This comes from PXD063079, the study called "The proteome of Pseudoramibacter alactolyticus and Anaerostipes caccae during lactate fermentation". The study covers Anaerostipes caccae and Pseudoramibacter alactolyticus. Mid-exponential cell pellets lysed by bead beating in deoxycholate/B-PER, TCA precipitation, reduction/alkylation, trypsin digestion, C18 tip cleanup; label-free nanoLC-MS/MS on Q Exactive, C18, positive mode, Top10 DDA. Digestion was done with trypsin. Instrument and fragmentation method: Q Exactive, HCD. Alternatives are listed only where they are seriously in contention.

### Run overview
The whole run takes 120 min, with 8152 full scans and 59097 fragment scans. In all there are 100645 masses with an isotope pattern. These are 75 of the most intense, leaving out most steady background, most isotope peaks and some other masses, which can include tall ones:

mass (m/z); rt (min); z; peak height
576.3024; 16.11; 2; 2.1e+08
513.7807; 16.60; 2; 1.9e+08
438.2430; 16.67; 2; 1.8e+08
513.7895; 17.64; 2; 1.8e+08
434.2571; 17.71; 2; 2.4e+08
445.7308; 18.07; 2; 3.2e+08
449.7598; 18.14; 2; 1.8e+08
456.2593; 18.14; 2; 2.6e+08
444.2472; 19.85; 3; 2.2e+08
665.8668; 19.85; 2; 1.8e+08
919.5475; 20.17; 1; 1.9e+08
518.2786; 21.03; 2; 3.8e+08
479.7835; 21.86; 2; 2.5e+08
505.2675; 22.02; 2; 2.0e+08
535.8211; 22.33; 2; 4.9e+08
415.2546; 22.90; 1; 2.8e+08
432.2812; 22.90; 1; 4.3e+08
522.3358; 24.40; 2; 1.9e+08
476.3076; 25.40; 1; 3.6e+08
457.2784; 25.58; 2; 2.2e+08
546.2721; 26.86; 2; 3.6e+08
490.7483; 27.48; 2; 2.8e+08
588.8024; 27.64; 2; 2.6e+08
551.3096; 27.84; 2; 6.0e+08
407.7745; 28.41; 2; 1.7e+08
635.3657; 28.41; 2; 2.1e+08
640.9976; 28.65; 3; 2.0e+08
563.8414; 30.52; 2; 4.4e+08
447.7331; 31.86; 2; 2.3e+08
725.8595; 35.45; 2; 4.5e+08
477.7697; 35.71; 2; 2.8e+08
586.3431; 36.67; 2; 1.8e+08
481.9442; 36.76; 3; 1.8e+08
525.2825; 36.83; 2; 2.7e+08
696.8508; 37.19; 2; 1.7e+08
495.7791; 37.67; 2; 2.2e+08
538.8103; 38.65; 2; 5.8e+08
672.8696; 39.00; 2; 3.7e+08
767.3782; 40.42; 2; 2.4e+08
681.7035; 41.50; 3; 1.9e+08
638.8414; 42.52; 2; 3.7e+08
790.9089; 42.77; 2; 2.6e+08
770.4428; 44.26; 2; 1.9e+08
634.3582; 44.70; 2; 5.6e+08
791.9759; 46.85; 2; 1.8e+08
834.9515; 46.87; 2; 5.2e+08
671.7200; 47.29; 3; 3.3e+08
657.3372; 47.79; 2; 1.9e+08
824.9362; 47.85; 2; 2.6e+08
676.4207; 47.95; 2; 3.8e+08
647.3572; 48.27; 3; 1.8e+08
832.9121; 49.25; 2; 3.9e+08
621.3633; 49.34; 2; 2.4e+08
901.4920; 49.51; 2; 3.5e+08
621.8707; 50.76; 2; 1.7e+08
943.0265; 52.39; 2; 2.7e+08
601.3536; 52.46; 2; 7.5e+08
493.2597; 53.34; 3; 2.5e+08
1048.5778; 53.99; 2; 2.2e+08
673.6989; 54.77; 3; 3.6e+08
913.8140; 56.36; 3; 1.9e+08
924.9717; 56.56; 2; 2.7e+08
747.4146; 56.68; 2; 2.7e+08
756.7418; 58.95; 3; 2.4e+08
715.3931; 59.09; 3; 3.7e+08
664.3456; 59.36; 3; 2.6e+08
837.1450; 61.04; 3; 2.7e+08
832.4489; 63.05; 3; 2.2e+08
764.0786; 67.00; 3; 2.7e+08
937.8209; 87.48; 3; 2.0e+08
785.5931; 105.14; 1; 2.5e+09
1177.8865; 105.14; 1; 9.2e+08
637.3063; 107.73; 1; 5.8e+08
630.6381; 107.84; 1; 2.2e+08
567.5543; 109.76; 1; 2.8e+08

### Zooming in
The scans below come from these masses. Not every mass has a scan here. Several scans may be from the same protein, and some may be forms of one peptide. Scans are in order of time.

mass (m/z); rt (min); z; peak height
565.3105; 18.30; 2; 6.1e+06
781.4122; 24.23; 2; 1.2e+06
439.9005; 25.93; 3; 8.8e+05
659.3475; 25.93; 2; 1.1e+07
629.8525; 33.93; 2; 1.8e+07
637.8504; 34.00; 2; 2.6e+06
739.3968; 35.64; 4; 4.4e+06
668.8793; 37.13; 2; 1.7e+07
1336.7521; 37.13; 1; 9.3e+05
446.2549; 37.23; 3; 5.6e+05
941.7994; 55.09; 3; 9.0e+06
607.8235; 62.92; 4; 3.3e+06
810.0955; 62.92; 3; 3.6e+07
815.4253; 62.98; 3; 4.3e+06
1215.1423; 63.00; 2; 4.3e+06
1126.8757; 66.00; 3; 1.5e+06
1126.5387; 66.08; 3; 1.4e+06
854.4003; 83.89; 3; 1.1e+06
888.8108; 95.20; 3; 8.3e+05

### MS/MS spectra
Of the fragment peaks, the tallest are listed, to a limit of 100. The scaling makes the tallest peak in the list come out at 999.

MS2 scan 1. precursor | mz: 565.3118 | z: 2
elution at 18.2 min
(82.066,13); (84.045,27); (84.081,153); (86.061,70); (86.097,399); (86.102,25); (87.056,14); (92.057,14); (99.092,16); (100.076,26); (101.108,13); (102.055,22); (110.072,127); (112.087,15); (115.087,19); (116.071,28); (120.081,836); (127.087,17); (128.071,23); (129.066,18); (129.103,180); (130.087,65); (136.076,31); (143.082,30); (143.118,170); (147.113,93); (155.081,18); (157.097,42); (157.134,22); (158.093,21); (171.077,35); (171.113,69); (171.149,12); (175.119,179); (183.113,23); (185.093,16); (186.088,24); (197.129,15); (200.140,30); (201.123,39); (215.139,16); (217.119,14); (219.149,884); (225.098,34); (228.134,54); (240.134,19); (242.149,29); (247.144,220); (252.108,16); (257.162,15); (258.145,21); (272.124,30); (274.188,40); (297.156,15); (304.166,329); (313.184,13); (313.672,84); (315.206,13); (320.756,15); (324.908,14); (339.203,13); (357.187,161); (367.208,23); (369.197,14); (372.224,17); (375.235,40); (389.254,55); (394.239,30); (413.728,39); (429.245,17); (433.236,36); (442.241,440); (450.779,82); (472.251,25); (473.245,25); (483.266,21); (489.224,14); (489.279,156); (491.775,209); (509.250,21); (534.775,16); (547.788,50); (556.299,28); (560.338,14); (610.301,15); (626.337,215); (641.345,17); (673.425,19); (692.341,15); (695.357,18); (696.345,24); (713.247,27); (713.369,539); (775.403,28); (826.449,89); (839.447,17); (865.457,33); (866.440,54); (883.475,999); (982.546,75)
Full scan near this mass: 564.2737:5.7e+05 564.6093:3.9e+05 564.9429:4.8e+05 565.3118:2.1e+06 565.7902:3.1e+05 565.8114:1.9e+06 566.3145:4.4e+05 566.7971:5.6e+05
Peak annotations:
175.119,y1 +R
274.188,y2 +V
375.235,y3 +T
489.279,y4 +N
626.337,y5 +H
313.672,y5^2+
713.369,y6 +S
357.187,y6^2+
826.449,y7 +L
413.728,y7^2+
883.475,y8 +G
442.241,y8^2+
982.546,y9 +V
491.775,y9^2+
247.144,b2 +FV
304.166,b3 +G
641.345,b6 +LSH
158.093,y1-NH3
257.162,y2-NH3
472.251,y4-NH3
695.357,y6-H2O
696.345,y6-NH3
865.457,y8-H2O
866.440,y8-NH3
433.236,y8-H2O^2+
483.266,y9-NH3^2+
219.149,a2
556.299,precursor-H2O^2+
129.103,internal-VG-CO
143.118,internal-GL-CO
157.097,internal-VG
171.113,internal-GL
183.113,internal-LS-H2O
201.123,internal-LS
225.098,internal-SH
240.134,internal-GLS-H2O
252.108,internal-HN
258.145,internal-GLS
86.097,immonium L/I
87.056,immonium N
110.072,immonium H
112.087,immonium R-NH3
120.081,immonium F
Peptide call: FVGLSHNTVR
Match confidence: firm
Other contenders: none found

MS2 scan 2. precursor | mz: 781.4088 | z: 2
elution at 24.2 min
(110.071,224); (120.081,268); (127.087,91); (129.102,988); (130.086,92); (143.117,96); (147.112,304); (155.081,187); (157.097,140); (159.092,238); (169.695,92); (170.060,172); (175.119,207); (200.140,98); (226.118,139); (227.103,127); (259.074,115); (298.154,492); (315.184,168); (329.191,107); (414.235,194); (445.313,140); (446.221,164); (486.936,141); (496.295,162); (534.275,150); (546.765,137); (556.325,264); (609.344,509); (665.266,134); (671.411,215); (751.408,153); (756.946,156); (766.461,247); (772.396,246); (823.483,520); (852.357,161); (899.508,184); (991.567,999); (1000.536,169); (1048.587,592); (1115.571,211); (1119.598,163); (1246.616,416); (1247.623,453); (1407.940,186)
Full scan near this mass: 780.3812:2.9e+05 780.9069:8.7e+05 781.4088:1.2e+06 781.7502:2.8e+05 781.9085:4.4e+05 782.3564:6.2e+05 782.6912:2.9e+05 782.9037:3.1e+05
Peak annotations:
147.112,y1 +K
445.313,y4 +AVK
671.411,y6 +PE
899.508,y8 +PM
1000.536,y9 +T
1115.571,y10 +D
1246.616,y11 +M
315.184,b2 +WK
446.221,b3 +M
129.102,y1-H2O
130.086,y1-NH3
298.154,b2-NH3
772.396,precursor-NH3^2+
159.092,immonium W
1247.623,y11 iso1
Peptide call: WKMDTPMPEAVKK at M+1
Match confidence: good
Other contenders: none found

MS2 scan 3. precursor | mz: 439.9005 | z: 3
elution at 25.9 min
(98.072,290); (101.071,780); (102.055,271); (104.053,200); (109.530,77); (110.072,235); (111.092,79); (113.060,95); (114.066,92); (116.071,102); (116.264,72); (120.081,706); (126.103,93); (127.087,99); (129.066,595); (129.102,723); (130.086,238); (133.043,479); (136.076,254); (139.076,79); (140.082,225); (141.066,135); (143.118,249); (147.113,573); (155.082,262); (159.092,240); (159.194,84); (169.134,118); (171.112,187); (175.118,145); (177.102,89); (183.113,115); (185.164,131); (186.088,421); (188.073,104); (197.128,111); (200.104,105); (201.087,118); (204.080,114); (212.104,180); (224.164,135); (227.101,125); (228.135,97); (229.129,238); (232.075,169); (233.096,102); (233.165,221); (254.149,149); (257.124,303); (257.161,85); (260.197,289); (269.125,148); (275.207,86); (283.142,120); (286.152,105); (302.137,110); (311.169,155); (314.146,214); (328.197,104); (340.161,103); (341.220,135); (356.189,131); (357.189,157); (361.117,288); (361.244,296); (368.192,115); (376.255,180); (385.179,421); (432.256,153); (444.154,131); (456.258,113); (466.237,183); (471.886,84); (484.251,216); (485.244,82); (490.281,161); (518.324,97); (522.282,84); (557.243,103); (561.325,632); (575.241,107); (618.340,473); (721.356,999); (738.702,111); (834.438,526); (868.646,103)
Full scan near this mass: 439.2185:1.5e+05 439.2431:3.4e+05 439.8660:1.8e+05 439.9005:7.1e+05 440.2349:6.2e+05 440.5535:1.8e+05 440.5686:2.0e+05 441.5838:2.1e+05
Peak annotations:
147.113,y1 +K
260.197,y2 +L
361.244,y3 +T
561.325,y5 +AE
721.356,y6 +C[Carbamidomethyl]
834.438,y7 +L
129.066,b2 +GA
200.104,b3 +A
257.124,b4 +G
314.146,b5 +G
385.179,b6 +A
484.251,b7 +V
129.102,y1-H2O
130.086,y1-NH3
522.282,y10-H2O^2+
466.237,b7-H2O
101.071,a2
229.129,a4
286.152,a5
357.189,a6
456.258,a7
186.088,internal-AGG
228.135,internal-GAV
302.137,internal-AET
341.220,internal-GAVL
361.117,internal-C[Carbamidomethyl]AE
102.055,immonium E
133.043,immonium C(cam)
Peptide call: GAAGGAVLC[Carbamidomethyl]AETLK
Match confidence: firm
Other contenders: none found

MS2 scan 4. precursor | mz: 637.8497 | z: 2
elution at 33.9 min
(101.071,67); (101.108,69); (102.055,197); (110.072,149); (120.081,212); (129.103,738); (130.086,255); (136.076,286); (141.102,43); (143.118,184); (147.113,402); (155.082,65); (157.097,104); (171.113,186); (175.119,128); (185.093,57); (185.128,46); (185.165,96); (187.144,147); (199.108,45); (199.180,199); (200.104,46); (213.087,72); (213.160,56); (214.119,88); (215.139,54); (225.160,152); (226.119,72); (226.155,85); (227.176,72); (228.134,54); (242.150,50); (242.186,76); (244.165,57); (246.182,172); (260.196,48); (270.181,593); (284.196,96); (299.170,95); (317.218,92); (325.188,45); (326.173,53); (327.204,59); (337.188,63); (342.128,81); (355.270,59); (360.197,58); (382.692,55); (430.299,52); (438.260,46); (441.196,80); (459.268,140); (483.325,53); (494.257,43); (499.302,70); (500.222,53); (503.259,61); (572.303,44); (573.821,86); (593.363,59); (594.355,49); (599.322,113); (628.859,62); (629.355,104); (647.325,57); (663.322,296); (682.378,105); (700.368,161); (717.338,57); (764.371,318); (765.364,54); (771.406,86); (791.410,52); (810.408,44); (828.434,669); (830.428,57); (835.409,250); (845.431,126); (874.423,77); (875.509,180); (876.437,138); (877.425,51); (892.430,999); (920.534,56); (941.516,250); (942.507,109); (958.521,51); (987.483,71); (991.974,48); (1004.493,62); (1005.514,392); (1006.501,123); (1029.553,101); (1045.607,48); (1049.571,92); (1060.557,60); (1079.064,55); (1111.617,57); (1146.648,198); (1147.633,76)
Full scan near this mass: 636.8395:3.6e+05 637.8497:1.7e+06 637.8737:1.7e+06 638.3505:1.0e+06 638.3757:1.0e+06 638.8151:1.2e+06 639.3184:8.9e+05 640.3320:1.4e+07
Peak annotations:
175.119,y1 +R
360.197,y3 +GQ
459.268,y4 +V
663.322,y6 +GM[Oxidation]
764.371,y7 +T
382.692,y7^2+
835.409,y8 +A
892.430,y9 +G
1005.514,y10 +L
503.259,y10^2+
157.097,b2 +VG
270.181,b3 +I
599.322,y6-CH4SO
700.368,y7-CH4SO
771.406,y8-CH4SO
828.434,y9-CH4SO
874.423,y9-H2O
941.516,y10-CH4SO
494.257,y10-H2O^2+
1111.617,y12-CH4SO
129.103,a2
242.186,a3
242.150,internal-LGA
284.196,internal-GIL
101.071,immonium Q
Peptide call: VGILGATGM[Oxidation]VGQR
Match confidence: firm
Other contenders: none found
Another precursor seems to contribute: KPEDVIYLAVK, charge 2, m/z 637.88; its peaks: y1 147.113, b2 226.155, y2 246.182, y3 317.218, y4 430.299, y5 593.363, b6 682.378, b8 958.521, y10 1146.648

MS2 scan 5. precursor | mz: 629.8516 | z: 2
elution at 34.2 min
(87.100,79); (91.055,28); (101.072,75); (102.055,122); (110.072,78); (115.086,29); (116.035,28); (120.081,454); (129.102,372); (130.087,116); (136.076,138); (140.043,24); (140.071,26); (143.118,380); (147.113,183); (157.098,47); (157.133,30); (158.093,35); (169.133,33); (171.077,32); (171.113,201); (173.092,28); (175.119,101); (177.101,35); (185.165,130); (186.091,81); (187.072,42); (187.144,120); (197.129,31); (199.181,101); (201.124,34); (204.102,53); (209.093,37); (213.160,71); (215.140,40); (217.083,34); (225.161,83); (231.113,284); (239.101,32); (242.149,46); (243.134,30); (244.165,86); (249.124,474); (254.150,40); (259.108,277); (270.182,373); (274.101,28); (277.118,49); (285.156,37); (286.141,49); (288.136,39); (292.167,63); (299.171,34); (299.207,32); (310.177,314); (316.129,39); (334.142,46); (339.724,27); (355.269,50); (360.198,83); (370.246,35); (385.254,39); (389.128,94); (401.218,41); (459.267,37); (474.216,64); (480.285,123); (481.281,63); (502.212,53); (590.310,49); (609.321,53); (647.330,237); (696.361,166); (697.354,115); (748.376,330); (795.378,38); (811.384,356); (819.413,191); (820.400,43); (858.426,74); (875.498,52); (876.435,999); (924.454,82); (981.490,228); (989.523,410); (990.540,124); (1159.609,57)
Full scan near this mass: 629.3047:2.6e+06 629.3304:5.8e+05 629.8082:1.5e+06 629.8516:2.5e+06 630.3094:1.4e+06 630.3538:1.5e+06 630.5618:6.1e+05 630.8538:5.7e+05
Against scan 4, the neutral mass is about 16.00 Da lighter. The peaks in common include scan 4's b2, b3, y1, y3 and y4. Moved by the same mass: that scan's y6 to 647.330, y7 to 748.376, y8 to 819.413, y9 to 876.435, y10 to 989.523.
Peak annotations:
175.119,y1 +R
360.198,y3 +GQ
459.267,y4 +V
590.310,y5 +M
647.330,y6 +G
748.376,y7 +T
819.413,y8 +A
876.435,y9 +G
989.523,y10 +L
157.098,b2 +VG
270.182,b3 +I
158.093,y1-NH3
858.426,y9-H2O
129.102,a2
242.149,internal-LGA
285.156,internal-VGQ
288.136,internal-GMV
101.072,immonium Q
Peptide call: VGILGATGMVGQR
Match confidence: firm
Other contenders: none found
Another precursor seems to contribute: EFGLDSEGIYK, charge 2, m/z 629.30; its peaks: y1 147.113, b2 277.118, y2 310.177, b3 334.142, y4 480.285, y5 609.321, y6 696.361, y7 811.384, y9 981.490

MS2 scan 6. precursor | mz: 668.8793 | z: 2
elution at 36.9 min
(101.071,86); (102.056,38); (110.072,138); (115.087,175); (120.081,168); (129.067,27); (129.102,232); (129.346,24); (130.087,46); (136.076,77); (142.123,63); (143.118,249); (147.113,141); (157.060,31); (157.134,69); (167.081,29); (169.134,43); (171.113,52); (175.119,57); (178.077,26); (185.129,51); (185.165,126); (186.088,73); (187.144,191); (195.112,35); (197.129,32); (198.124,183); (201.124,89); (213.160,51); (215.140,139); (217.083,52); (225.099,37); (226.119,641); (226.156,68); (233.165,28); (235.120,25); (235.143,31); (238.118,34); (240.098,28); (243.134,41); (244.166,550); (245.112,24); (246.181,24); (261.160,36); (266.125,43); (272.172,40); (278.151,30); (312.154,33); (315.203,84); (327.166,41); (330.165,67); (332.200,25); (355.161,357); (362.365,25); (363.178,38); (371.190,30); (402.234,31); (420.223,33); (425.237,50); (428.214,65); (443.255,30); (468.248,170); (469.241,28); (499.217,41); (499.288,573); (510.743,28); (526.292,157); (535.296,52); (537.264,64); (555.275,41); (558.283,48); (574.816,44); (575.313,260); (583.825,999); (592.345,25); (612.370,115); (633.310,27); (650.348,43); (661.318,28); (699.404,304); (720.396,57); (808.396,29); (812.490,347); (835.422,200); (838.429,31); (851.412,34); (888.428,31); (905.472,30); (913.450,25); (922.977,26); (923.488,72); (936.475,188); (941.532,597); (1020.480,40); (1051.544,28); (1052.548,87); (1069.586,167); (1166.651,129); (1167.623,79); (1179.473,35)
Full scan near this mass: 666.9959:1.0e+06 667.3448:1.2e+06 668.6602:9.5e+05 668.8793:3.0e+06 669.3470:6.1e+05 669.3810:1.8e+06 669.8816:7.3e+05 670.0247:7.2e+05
Peak annotations:
147.113,y1 +K
244.166,y2 +P
315.203,y3 +A
402.234,y4 +S
499.288,y5 +P
612.370,y6 +L
699.404,y7 +S
812.490,y8 +L
941.532,y9 +E
1069.586,y10 +Q
535.296,y10^2+
1166.651,y11 +P
583.825,y11^2+
171.113,b2 +GI
129.102,y1-H2O
130.087,y1-NH3
226.156,y2-H2O
526.292,y10-H2O^2+
574.816,y11-H2O^2+
575.313,y11-NH3^2+
143.118,a2
198.124,internal-PQ-CO
201.124,internal-LS
215.140,internal-EL-CO
226.119,internal-PQ
243.134,internal-EL
312.154,internal-ELS-H2O
330.165,internal-ELS
355.161,internal-PQE
371.190,internal-QEL
468.248,internal-IPQE
555.275,internal-PQELS
101.071,immonium Q
102.056,immonium E
Peptide call: GIPQELSLPSAPK
Match confidence: firm
Other contenders: none found

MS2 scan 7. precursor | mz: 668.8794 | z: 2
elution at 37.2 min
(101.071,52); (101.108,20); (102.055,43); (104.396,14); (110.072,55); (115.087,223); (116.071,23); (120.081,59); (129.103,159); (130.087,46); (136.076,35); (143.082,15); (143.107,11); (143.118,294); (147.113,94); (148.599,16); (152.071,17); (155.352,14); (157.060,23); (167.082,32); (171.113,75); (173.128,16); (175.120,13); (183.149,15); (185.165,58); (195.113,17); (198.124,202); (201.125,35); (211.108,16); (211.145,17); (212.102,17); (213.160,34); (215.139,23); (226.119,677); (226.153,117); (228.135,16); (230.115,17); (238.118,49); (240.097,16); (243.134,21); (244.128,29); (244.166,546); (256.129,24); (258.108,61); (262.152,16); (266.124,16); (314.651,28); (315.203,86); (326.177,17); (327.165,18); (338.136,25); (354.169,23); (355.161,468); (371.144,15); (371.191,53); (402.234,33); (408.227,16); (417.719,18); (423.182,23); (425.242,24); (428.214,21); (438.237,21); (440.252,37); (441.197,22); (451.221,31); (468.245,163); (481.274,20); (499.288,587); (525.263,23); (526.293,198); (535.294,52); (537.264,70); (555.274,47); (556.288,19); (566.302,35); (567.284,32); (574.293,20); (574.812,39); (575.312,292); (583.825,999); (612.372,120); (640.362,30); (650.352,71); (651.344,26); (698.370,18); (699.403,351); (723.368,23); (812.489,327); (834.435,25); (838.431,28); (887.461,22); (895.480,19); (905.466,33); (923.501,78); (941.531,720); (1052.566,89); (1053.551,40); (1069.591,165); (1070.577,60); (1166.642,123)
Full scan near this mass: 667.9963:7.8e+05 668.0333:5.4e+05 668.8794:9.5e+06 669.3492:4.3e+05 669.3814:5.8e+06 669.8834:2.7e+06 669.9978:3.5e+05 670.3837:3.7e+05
The same precursor as scan 6 and at about the same time. Recurring here: scan 6's y6, y7, y8, y9, y10, y10^2+, y11 and y11^2+.
Peak annotations:
147.113,y1 +K
244.166,y2 +P
315.203,y3 +A
402.234,y4 +S
499.288,y5 +P
612.372,y6 +L
699.403,y7 +S
812.489,y8 +L
941.531,y9 +E
1069.591,y10 +Q
535.294,y10^2+
1166.642,y11 +P
583.825,y11^2+
640.362,y12^2+ +I
171.113,b2 +GI
525.263,b5 +PQE
129.103,y1-H2O
130.087,y1-NH3
226.153,y2-H2O
481.274,y5-H2O
1052.566,y10-NH3
526.293,y10-H2O^2+
575.312,y11-NH3^2+
143.118,a2
173.128,internal-LS-CO
183.149,internal-IP-CO
198.124,internal-PQ-CO
201.125,internal-LS
211.145,internal-IP
215.139,internal-EL-CO
226.119,internal-PQ
230.115,internal-QE-CO
238.118,internal-PSA-H2O
240.097,internal-QE-H2O
243.134,internal-EL
256.129,internal-PSA
258.108,internal-QE
355.161,internal-PQE
371.191,internal-QEL
468.245,internal-IPQE
555.274,internal-PQELS
101.071,immonium Q
101.108,immonium K
102.055,immonium E
Peptide call: GIPQELSLPSAPK
Match confidence: firm
Other contenders: none found

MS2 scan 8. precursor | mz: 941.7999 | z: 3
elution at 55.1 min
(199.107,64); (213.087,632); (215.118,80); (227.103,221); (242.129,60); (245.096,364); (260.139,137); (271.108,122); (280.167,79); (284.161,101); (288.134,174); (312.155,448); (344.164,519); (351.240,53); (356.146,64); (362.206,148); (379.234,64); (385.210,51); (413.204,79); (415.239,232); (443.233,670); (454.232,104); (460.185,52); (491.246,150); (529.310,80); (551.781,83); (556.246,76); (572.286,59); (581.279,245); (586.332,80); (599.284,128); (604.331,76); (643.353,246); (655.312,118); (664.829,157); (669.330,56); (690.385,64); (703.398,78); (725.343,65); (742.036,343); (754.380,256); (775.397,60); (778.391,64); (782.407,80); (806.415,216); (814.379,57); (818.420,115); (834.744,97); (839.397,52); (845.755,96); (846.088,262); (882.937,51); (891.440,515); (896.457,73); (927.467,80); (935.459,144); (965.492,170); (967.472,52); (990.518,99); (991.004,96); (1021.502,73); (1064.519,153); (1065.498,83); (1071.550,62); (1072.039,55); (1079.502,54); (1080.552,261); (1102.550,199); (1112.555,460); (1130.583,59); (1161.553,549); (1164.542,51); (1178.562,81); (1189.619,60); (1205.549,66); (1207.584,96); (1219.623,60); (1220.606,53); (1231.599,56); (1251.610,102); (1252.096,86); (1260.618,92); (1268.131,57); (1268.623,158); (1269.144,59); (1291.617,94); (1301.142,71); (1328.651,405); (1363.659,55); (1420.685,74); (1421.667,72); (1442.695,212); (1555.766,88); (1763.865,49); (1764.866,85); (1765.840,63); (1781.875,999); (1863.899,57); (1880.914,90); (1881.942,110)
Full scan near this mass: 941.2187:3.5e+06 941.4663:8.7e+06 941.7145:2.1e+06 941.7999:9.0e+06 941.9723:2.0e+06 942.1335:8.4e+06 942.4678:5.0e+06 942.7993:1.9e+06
Peak annotations:
362.206,y3 +SQK
491.246,y4 +E
604.331,y5 +I
703.398,y6 +V
818.420,y7 +D
965.492,y8 +F
1102.550,y9 +H
551.781,y9^2+
1231.599,y10 +E
1328.651,y11 +P
664.829,y11^2+
1442.695,y12 +N
1555.766,y13 +I
778.391,y13^2+
1781.875,y15 +PE
891.440,y15^2+
1880.914,y16 +V
990.518,y17^2+ +V
1112.555,y19^2+ +PM[Oxidation]
1268.131,y22^2+ +PDV
845.755,y22^3+
288.134,b2 +WT
599.284,b5 +PDV
1763.865,y15-H2O
1764.866,y15-NH3
882.937,y15-NH3^2+
1863.899,y16-NH3
1080.552,y19-CH4SO^2+
581.279,b5-H2O
260.139,a2
935.459,precursor-H2O^3+
312.155,internal-PDV
344.164,internal-VPM[Oxidation]
413.204,internal-TPDV
443.233,internal-VPM[Oxidation]V
454.232,internal-PEIN
556.246,internal-PDVPM[Oxidation]
655.312,internal-PDVPM[Oxidation]V
669.330,internal-PM[Oxidation]VVPE
846.088,y22^3+ iso1
1268.623,y22^2+ iso1
Peptide call: WTPDVPM[Oxidation]VVPEINPEHFDVIESQK at M+1
Match confidence: good
Other contenders: WTPDVP[Oxidation]MVVPEINPEHFDVIESQK at M+1 [speculative]

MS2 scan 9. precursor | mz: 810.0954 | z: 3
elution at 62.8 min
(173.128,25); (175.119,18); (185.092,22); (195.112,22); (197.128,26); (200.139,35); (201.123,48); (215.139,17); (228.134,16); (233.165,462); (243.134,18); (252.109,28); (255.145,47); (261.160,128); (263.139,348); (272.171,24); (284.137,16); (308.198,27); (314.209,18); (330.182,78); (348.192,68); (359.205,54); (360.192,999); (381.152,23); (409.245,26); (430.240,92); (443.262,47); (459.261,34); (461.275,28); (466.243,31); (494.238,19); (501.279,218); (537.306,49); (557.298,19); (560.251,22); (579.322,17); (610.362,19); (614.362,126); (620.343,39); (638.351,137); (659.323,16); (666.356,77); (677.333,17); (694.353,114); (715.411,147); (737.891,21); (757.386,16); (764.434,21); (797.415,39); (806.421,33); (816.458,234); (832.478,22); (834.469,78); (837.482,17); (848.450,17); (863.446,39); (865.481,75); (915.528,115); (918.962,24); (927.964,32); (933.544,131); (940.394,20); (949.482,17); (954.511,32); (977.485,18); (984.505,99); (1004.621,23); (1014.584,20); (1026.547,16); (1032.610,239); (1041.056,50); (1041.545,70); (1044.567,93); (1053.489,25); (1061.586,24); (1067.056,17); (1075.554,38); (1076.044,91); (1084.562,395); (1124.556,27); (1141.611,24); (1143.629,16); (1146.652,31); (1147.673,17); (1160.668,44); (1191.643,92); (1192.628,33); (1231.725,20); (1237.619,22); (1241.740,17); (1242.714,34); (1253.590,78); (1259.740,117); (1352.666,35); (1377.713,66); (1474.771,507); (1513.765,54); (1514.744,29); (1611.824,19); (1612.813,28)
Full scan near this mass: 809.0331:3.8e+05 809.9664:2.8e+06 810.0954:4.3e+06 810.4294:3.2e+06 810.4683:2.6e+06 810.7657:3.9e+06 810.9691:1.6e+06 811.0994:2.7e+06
Peak annotations:
175.119,y1 +R
272.171,y2 +P
359.205,y3 +S
430.240,y4 +A
501.279,y5 +A
614.362,y6 +L
715.411,y7 +T
816.458,y8 +T
915.528,y9 +V
1044.567,y10 +E
1191.643,y11 +F
1377.713,y12 +W
1474.771,y13 +P
737.891,y13^2+
1611.824,y14 +H
806.421,y14^2+
863.446,y15^2+ +N
927.964,y16^2+ +E
984.505,y17^2+ +L
1041.056,y18^2+ +L
1084.562,y19^2+ +S
261.160,b2 +FI
348.192,b3 +S
461.275,b4 +L
954.511,b8
1237.619,b10 +PW
1513.765,b12 +FE
757.386,b12^2+
1612.813,b13 +V
255.145,y2-NH3
1026.547,y10-H2O
797.415,y14-H2O^2+
918.962,y16-H2O^2+
1075.554,y19-H2O^2+
1076.044,y19-NH3^2+
330.182,b3-H2O
443.262,b4-H2O
233.165,a2
173.128,internal-IS-CO
185.092,internal-SP
197.128,internal-TL-H2O
201.123,internal-IS
215.139,internal-TL
243.134,internal-LE
252.109,internal-NH
284.137,internal-PW
314.209,internal-ISL
381.152,internal-ENH
494.238,internal-LENH
560.251,internal-PWFE
659.323,internal-PWFEV
Peptide call: FISLLENHPWFEVTTLAASPR
Match confidence: firm
Other contenders: none found

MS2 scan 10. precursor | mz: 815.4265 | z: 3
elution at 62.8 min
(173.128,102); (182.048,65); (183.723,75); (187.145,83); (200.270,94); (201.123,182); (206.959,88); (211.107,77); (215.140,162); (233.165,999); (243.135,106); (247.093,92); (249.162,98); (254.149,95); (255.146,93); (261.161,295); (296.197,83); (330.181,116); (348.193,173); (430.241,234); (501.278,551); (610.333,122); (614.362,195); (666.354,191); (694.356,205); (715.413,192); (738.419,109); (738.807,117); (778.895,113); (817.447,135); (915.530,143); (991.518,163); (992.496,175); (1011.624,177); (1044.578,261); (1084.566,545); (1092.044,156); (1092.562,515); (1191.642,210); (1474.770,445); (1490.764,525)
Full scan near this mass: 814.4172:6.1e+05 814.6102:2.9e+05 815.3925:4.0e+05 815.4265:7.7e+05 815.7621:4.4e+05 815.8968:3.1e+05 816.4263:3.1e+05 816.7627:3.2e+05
Peak annotations:
430.241,y4
501.278,y5 +A
614.362,y6 +L
715.413,y7 +T
915.530,y9 +VT
1044.578,y10 +E
1191.642,y11 +F
1490.764,y13 +PW[Oxidation]
992.496,y17^2+
1092.562,y19^2+ +SL
261.161,b2 +FI
348.193,b3 +S
817.447,b7
255.146,y2-NH3
330.181,b3-H2O
233.165,a2
173.128,internal-IS-CO
187.145,internal-TL-CO
201.123,internal-IS
215.140,internal-TL
243.135,internal-LE
Peptide call: FISLLENHPW[Oxidation]FEVTTLAASPR
Match confidence: speculative
Other contenders: FISLLENH[Oxidation]PWFEVTTLAASPR [speculative]; FISLLENHP[Oxidation]WFEVTTLAASPR [speculative]

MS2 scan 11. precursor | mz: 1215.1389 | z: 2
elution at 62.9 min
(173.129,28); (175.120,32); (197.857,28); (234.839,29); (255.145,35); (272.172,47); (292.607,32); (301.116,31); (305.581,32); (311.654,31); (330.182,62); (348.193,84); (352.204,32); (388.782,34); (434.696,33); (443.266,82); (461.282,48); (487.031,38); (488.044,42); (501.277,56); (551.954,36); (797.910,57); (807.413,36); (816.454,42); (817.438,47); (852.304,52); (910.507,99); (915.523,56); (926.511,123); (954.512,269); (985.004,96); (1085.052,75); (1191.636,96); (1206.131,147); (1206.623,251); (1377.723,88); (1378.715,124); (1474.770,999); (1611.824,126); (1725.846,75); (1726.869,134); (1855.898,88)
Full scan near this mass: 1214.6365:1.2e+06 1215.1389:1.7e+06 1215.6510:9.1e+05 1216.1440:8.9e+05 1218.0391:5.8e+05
Peak annotations:
175.120,y1 +R
272.172,y2 +P
501.277,y5 +AAS
816.454,y8 +TTL
915.523,y9 +V
1191.636,y11 +FE
1377.723,y12 +W
1474.770,y13 +P
1611.824,y14 +H
1725.846,y15 +N
348.193,b3 +FIS
461.282,b4 +L
817.438,b7 +LEN
954.512,b8 +H
255.145,y2-NH3
330.182,b3-H2O
443.266,b4-H2O
797.910,b13-H2O^2+
926.511,a8
1206.131,precursor-NH3^2+
1206.623,precursor-NH3^2+ iso1
1378.715,y12 iso1
Peptide call: FISLLENHPWFEVTTLAASPR at M+1
Match confidence: tentative
Other contenders: FISLLEN[Deamidated]HPWFEVTTLAASPR [tentative]

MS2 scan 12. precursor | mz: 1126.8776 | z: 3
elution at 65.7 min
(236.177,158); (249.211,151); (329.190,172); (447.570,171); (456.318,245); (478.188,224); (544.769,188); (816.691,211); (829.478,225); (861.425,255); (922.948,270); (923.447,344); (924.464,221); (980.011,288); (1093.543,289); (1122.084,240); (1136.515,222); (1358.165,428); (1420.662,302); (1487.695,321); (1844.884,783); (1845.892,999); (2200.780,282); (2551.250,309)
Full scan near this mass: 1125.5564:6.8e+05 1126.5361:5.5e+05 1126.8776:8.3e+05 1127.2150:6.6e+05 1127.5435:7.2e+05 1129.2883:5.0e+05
Peak annotations:
1487.695,y13
1844.884,y16 +PFI
922.948,y16^2+
1093.543,y19^2+ +N[Deamidated]II
1358.165,y24^2+
478.188,b4
923.447,y16^2+ iso1
1845.892,y16 iso1
Peptide call: NFTDWPEM[Oxidation]VGN[Deamidated]IIPFIGGEEEKSEQEPLR
Match confidence: speculative
Other contenders: NFTDWPEM[Oxidation]VGNIIPFIGGEEEKSEQEPLR at M+1 [speculative]

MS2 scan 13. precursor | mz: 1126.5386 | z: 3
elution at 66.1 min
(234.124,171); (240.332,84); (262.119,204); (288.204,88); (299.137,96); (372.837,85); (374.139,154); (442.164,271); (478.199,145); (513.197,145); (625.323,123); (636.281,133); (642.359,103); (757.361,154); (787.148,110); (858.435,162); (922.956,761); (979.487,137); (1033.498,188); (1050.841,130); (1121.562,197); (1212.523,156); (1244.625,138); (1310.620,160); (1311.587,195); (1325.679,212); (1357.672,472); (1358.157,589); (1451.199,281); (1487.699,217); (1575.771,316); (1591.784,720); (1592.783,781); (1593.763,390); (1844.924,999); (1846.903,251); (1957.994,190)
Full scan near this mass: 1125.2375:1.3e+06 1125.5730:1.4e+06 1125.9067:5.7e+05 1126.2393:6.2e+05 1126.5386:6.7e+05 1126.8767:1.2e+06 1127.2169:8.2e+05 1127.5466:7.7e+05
Peak annotations:
288.204,y2 +LR
642.359,y5 +QEP
858.435,y7 +SE
1244.625,y10 +EEK
1487.699,y13 +GGE
1844.924,y16 +PFI
922.956,y16^2+
1957.994,y17 +I
1121.562,y20^2+ +GNI
1357.672,y24^2+
262.119,b2 +NF
478.199,b4 +TD
1325.679,y24-CH4SO^2+
234.124,a2
374.139,internal-PEM[Oxidation]
Peptide call: NFTDWPEM[Oxidation]VGNIIPFIGGEEEKSEQEPLR
Match confidence: good
Other contenders: none found

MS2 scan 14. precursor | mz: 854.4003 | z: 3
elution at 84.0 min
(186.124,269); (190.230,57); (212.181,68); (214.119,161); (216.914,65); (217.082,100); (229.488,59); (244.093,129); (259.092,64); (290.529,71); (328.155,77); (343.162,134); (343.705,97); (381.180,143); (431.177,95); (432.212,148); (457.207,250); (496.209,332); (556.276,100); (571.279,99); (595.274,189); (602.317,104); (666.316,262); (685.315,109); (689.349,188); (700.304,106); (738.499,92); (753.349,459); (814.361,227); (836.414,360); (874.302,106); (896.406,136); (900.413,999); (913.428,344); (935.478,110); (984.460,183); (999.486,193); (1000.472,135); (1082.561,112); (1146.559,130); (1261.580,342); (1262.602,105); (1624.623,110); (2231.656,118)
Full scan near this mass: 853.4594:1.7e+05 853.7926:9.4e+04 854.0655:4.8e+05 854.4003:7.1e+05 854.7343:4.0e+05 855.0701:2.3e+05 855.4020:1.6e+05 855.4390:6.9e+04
Peak annotations:
381.180,y3 +M[Oxidation]SK
496.209,y4 +D
595.274,y5 +V
666.316,y6 +A
753.349,y7 +S
900.413,y8 +F
999.486,y9 +V
1146.559,y10 +F
1261.580,y11 +D
214.119,b2 +NV
328.155,b3 +N
457.207,b4 +E
556.276,b5 +V
685.315,b6 +E
814.361,b7 +E
913.428,b8 +V
984.460,b9 +A
432.212,y4-CH4SO
602.317,y6-CH4SO
689.349,y7-CH4SO
836.414,y8-CH4SO
1082.561,y10-CH4SO
896.406,b8-NH3
186.124,a2
217.082,internal-SE
244.093,internal-NE
259.092,internal-EE
343.162,internal-VNE
431.177,internal-SEVD
Peptide call: NVNEVEEVASEVDFVFSAVDM[Oxidation]SK at M+1
Match confidence: firm
Other contenders: none found

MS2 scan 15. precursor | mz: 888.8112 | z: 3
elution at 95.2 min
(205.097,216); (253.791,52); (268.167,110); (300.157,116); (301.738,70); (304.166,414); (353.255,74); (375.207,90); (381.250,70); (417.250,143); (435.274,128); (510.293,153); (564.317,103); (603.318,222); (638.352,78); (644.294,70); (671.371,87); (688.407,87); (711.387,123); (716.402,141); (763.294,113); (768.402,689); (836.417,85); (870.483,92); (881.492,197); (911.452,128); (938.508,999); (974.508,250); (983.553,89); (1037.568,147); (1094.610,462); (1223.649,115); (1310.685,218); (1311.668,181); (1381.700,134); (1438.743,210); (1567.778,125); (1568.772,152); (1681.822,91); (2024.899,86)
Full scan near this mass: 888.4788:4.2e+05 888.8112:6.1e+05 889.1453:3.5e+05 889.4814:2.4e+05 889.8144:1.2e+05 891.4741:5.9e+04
Peak annotations:
435.274,y3 +FLR
564.317,y4 +E
711.387,y5 +F
768.402,y6 +G
881.492,y7 +L
938.508,y8 +G
1037.568,y9 +V
1094.610,y10 +G
1223.649,y11 +E
1310.685,y12 +S
1381.700,y13 +A
1438.743,y14 +G
1567.778,y15 +E
974.508,y19^2+
205.097,b2 +GF
304.166,b3 +V
417.250,b4 +I
603.318,b6 +AD
716.402,b7 +I
870.483,b9 +PG
983.553,b10 +I
510.293,y9-H2O^2+
688.407,a7
268.167,internal-IPG
300.157,internal-IAD
375.207,internal-GLGF
381.250,internal-IPGI
1568.772,y15 iso1
Peptide call: GFVIADIPGIIEGASEGVGLGFEFLR at M+1
Match confidence: firm
Other contenders: none found

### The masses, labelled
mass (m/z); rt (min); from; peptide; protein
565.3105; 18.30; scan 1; FVGLSHNTVR; asd
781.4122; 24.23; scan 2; WKMDTPMPEAVKK at M+1; asd
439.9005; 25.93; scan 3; GAAGGAVLC[Carbamidomethyl]AETLK; asd
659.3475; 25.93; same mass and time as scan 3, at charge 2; GAAGGAVLC[Carbamidomethyl]AETLK; asd
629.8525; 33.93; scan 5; VGILGATGMVGQR; asd
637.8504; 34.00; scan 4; VGILGATGM[Oxidation]VGQR; asd
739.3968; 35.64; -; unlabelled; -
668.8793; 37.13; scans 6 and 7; GIPQELSLPSAPK; asd
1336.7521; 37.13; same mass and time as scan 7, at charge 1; GIPQELSLPSAPK; asd
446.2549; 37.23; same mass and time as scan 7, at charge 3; GIPQELSLPSAPK; asd
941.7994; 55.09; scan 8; WTPDVPM[Oxidation]VVPEINPEHFDVIESQK at M+1 (site uncertain); asd
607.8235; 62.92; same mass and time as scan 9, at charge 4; FISLLENHPWFEVTTLAASPR; asd
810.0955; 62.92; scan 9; FISLLENHPWFEVTTLAASPR; asd
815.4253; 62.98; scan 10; FISLLENHPW[Oxidation]FEVTTLAASPR (only a guess); asd, if the peptide is right
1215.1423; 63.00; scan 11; FISLLENHPWFEVTTLAASPR at M+1 (uncertain); asd
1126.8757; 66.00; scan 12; NFTDWPEM[Oxidation]VGN[Deamidated]IIPFIGGEEEKSEQEPLR (only a guess); asd, if the peptide is right
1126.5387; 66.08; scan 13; NFTDWPEM[Oxidation]VGNIIPFIGGEEEKSEQEPLR; asd
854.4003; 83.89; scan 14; NVNEVEEVASEVDFVFSAVDM[Oxidation]SK at M+1; asd
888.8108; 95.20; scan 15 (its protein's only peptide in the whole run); GFVIADIPGIIEGASEGVGLGFEFLR at M+1; obg (rests on one peptide)

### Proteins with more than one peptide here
- Scans 1, 2, 3, 4, 5, 6, 7, 8, 9, 11, 13 and 14: 9 peptides of Aspartate-semialdehyde dehydrogenase (asd, B0MCE7, Anaerostipes caccae). These scans cover residues 7-40, 54-66, 71-93, 119-142, 192-220, 277-289 and 330-353 of its 361 residues. Scans 10 and 12 may belong here too.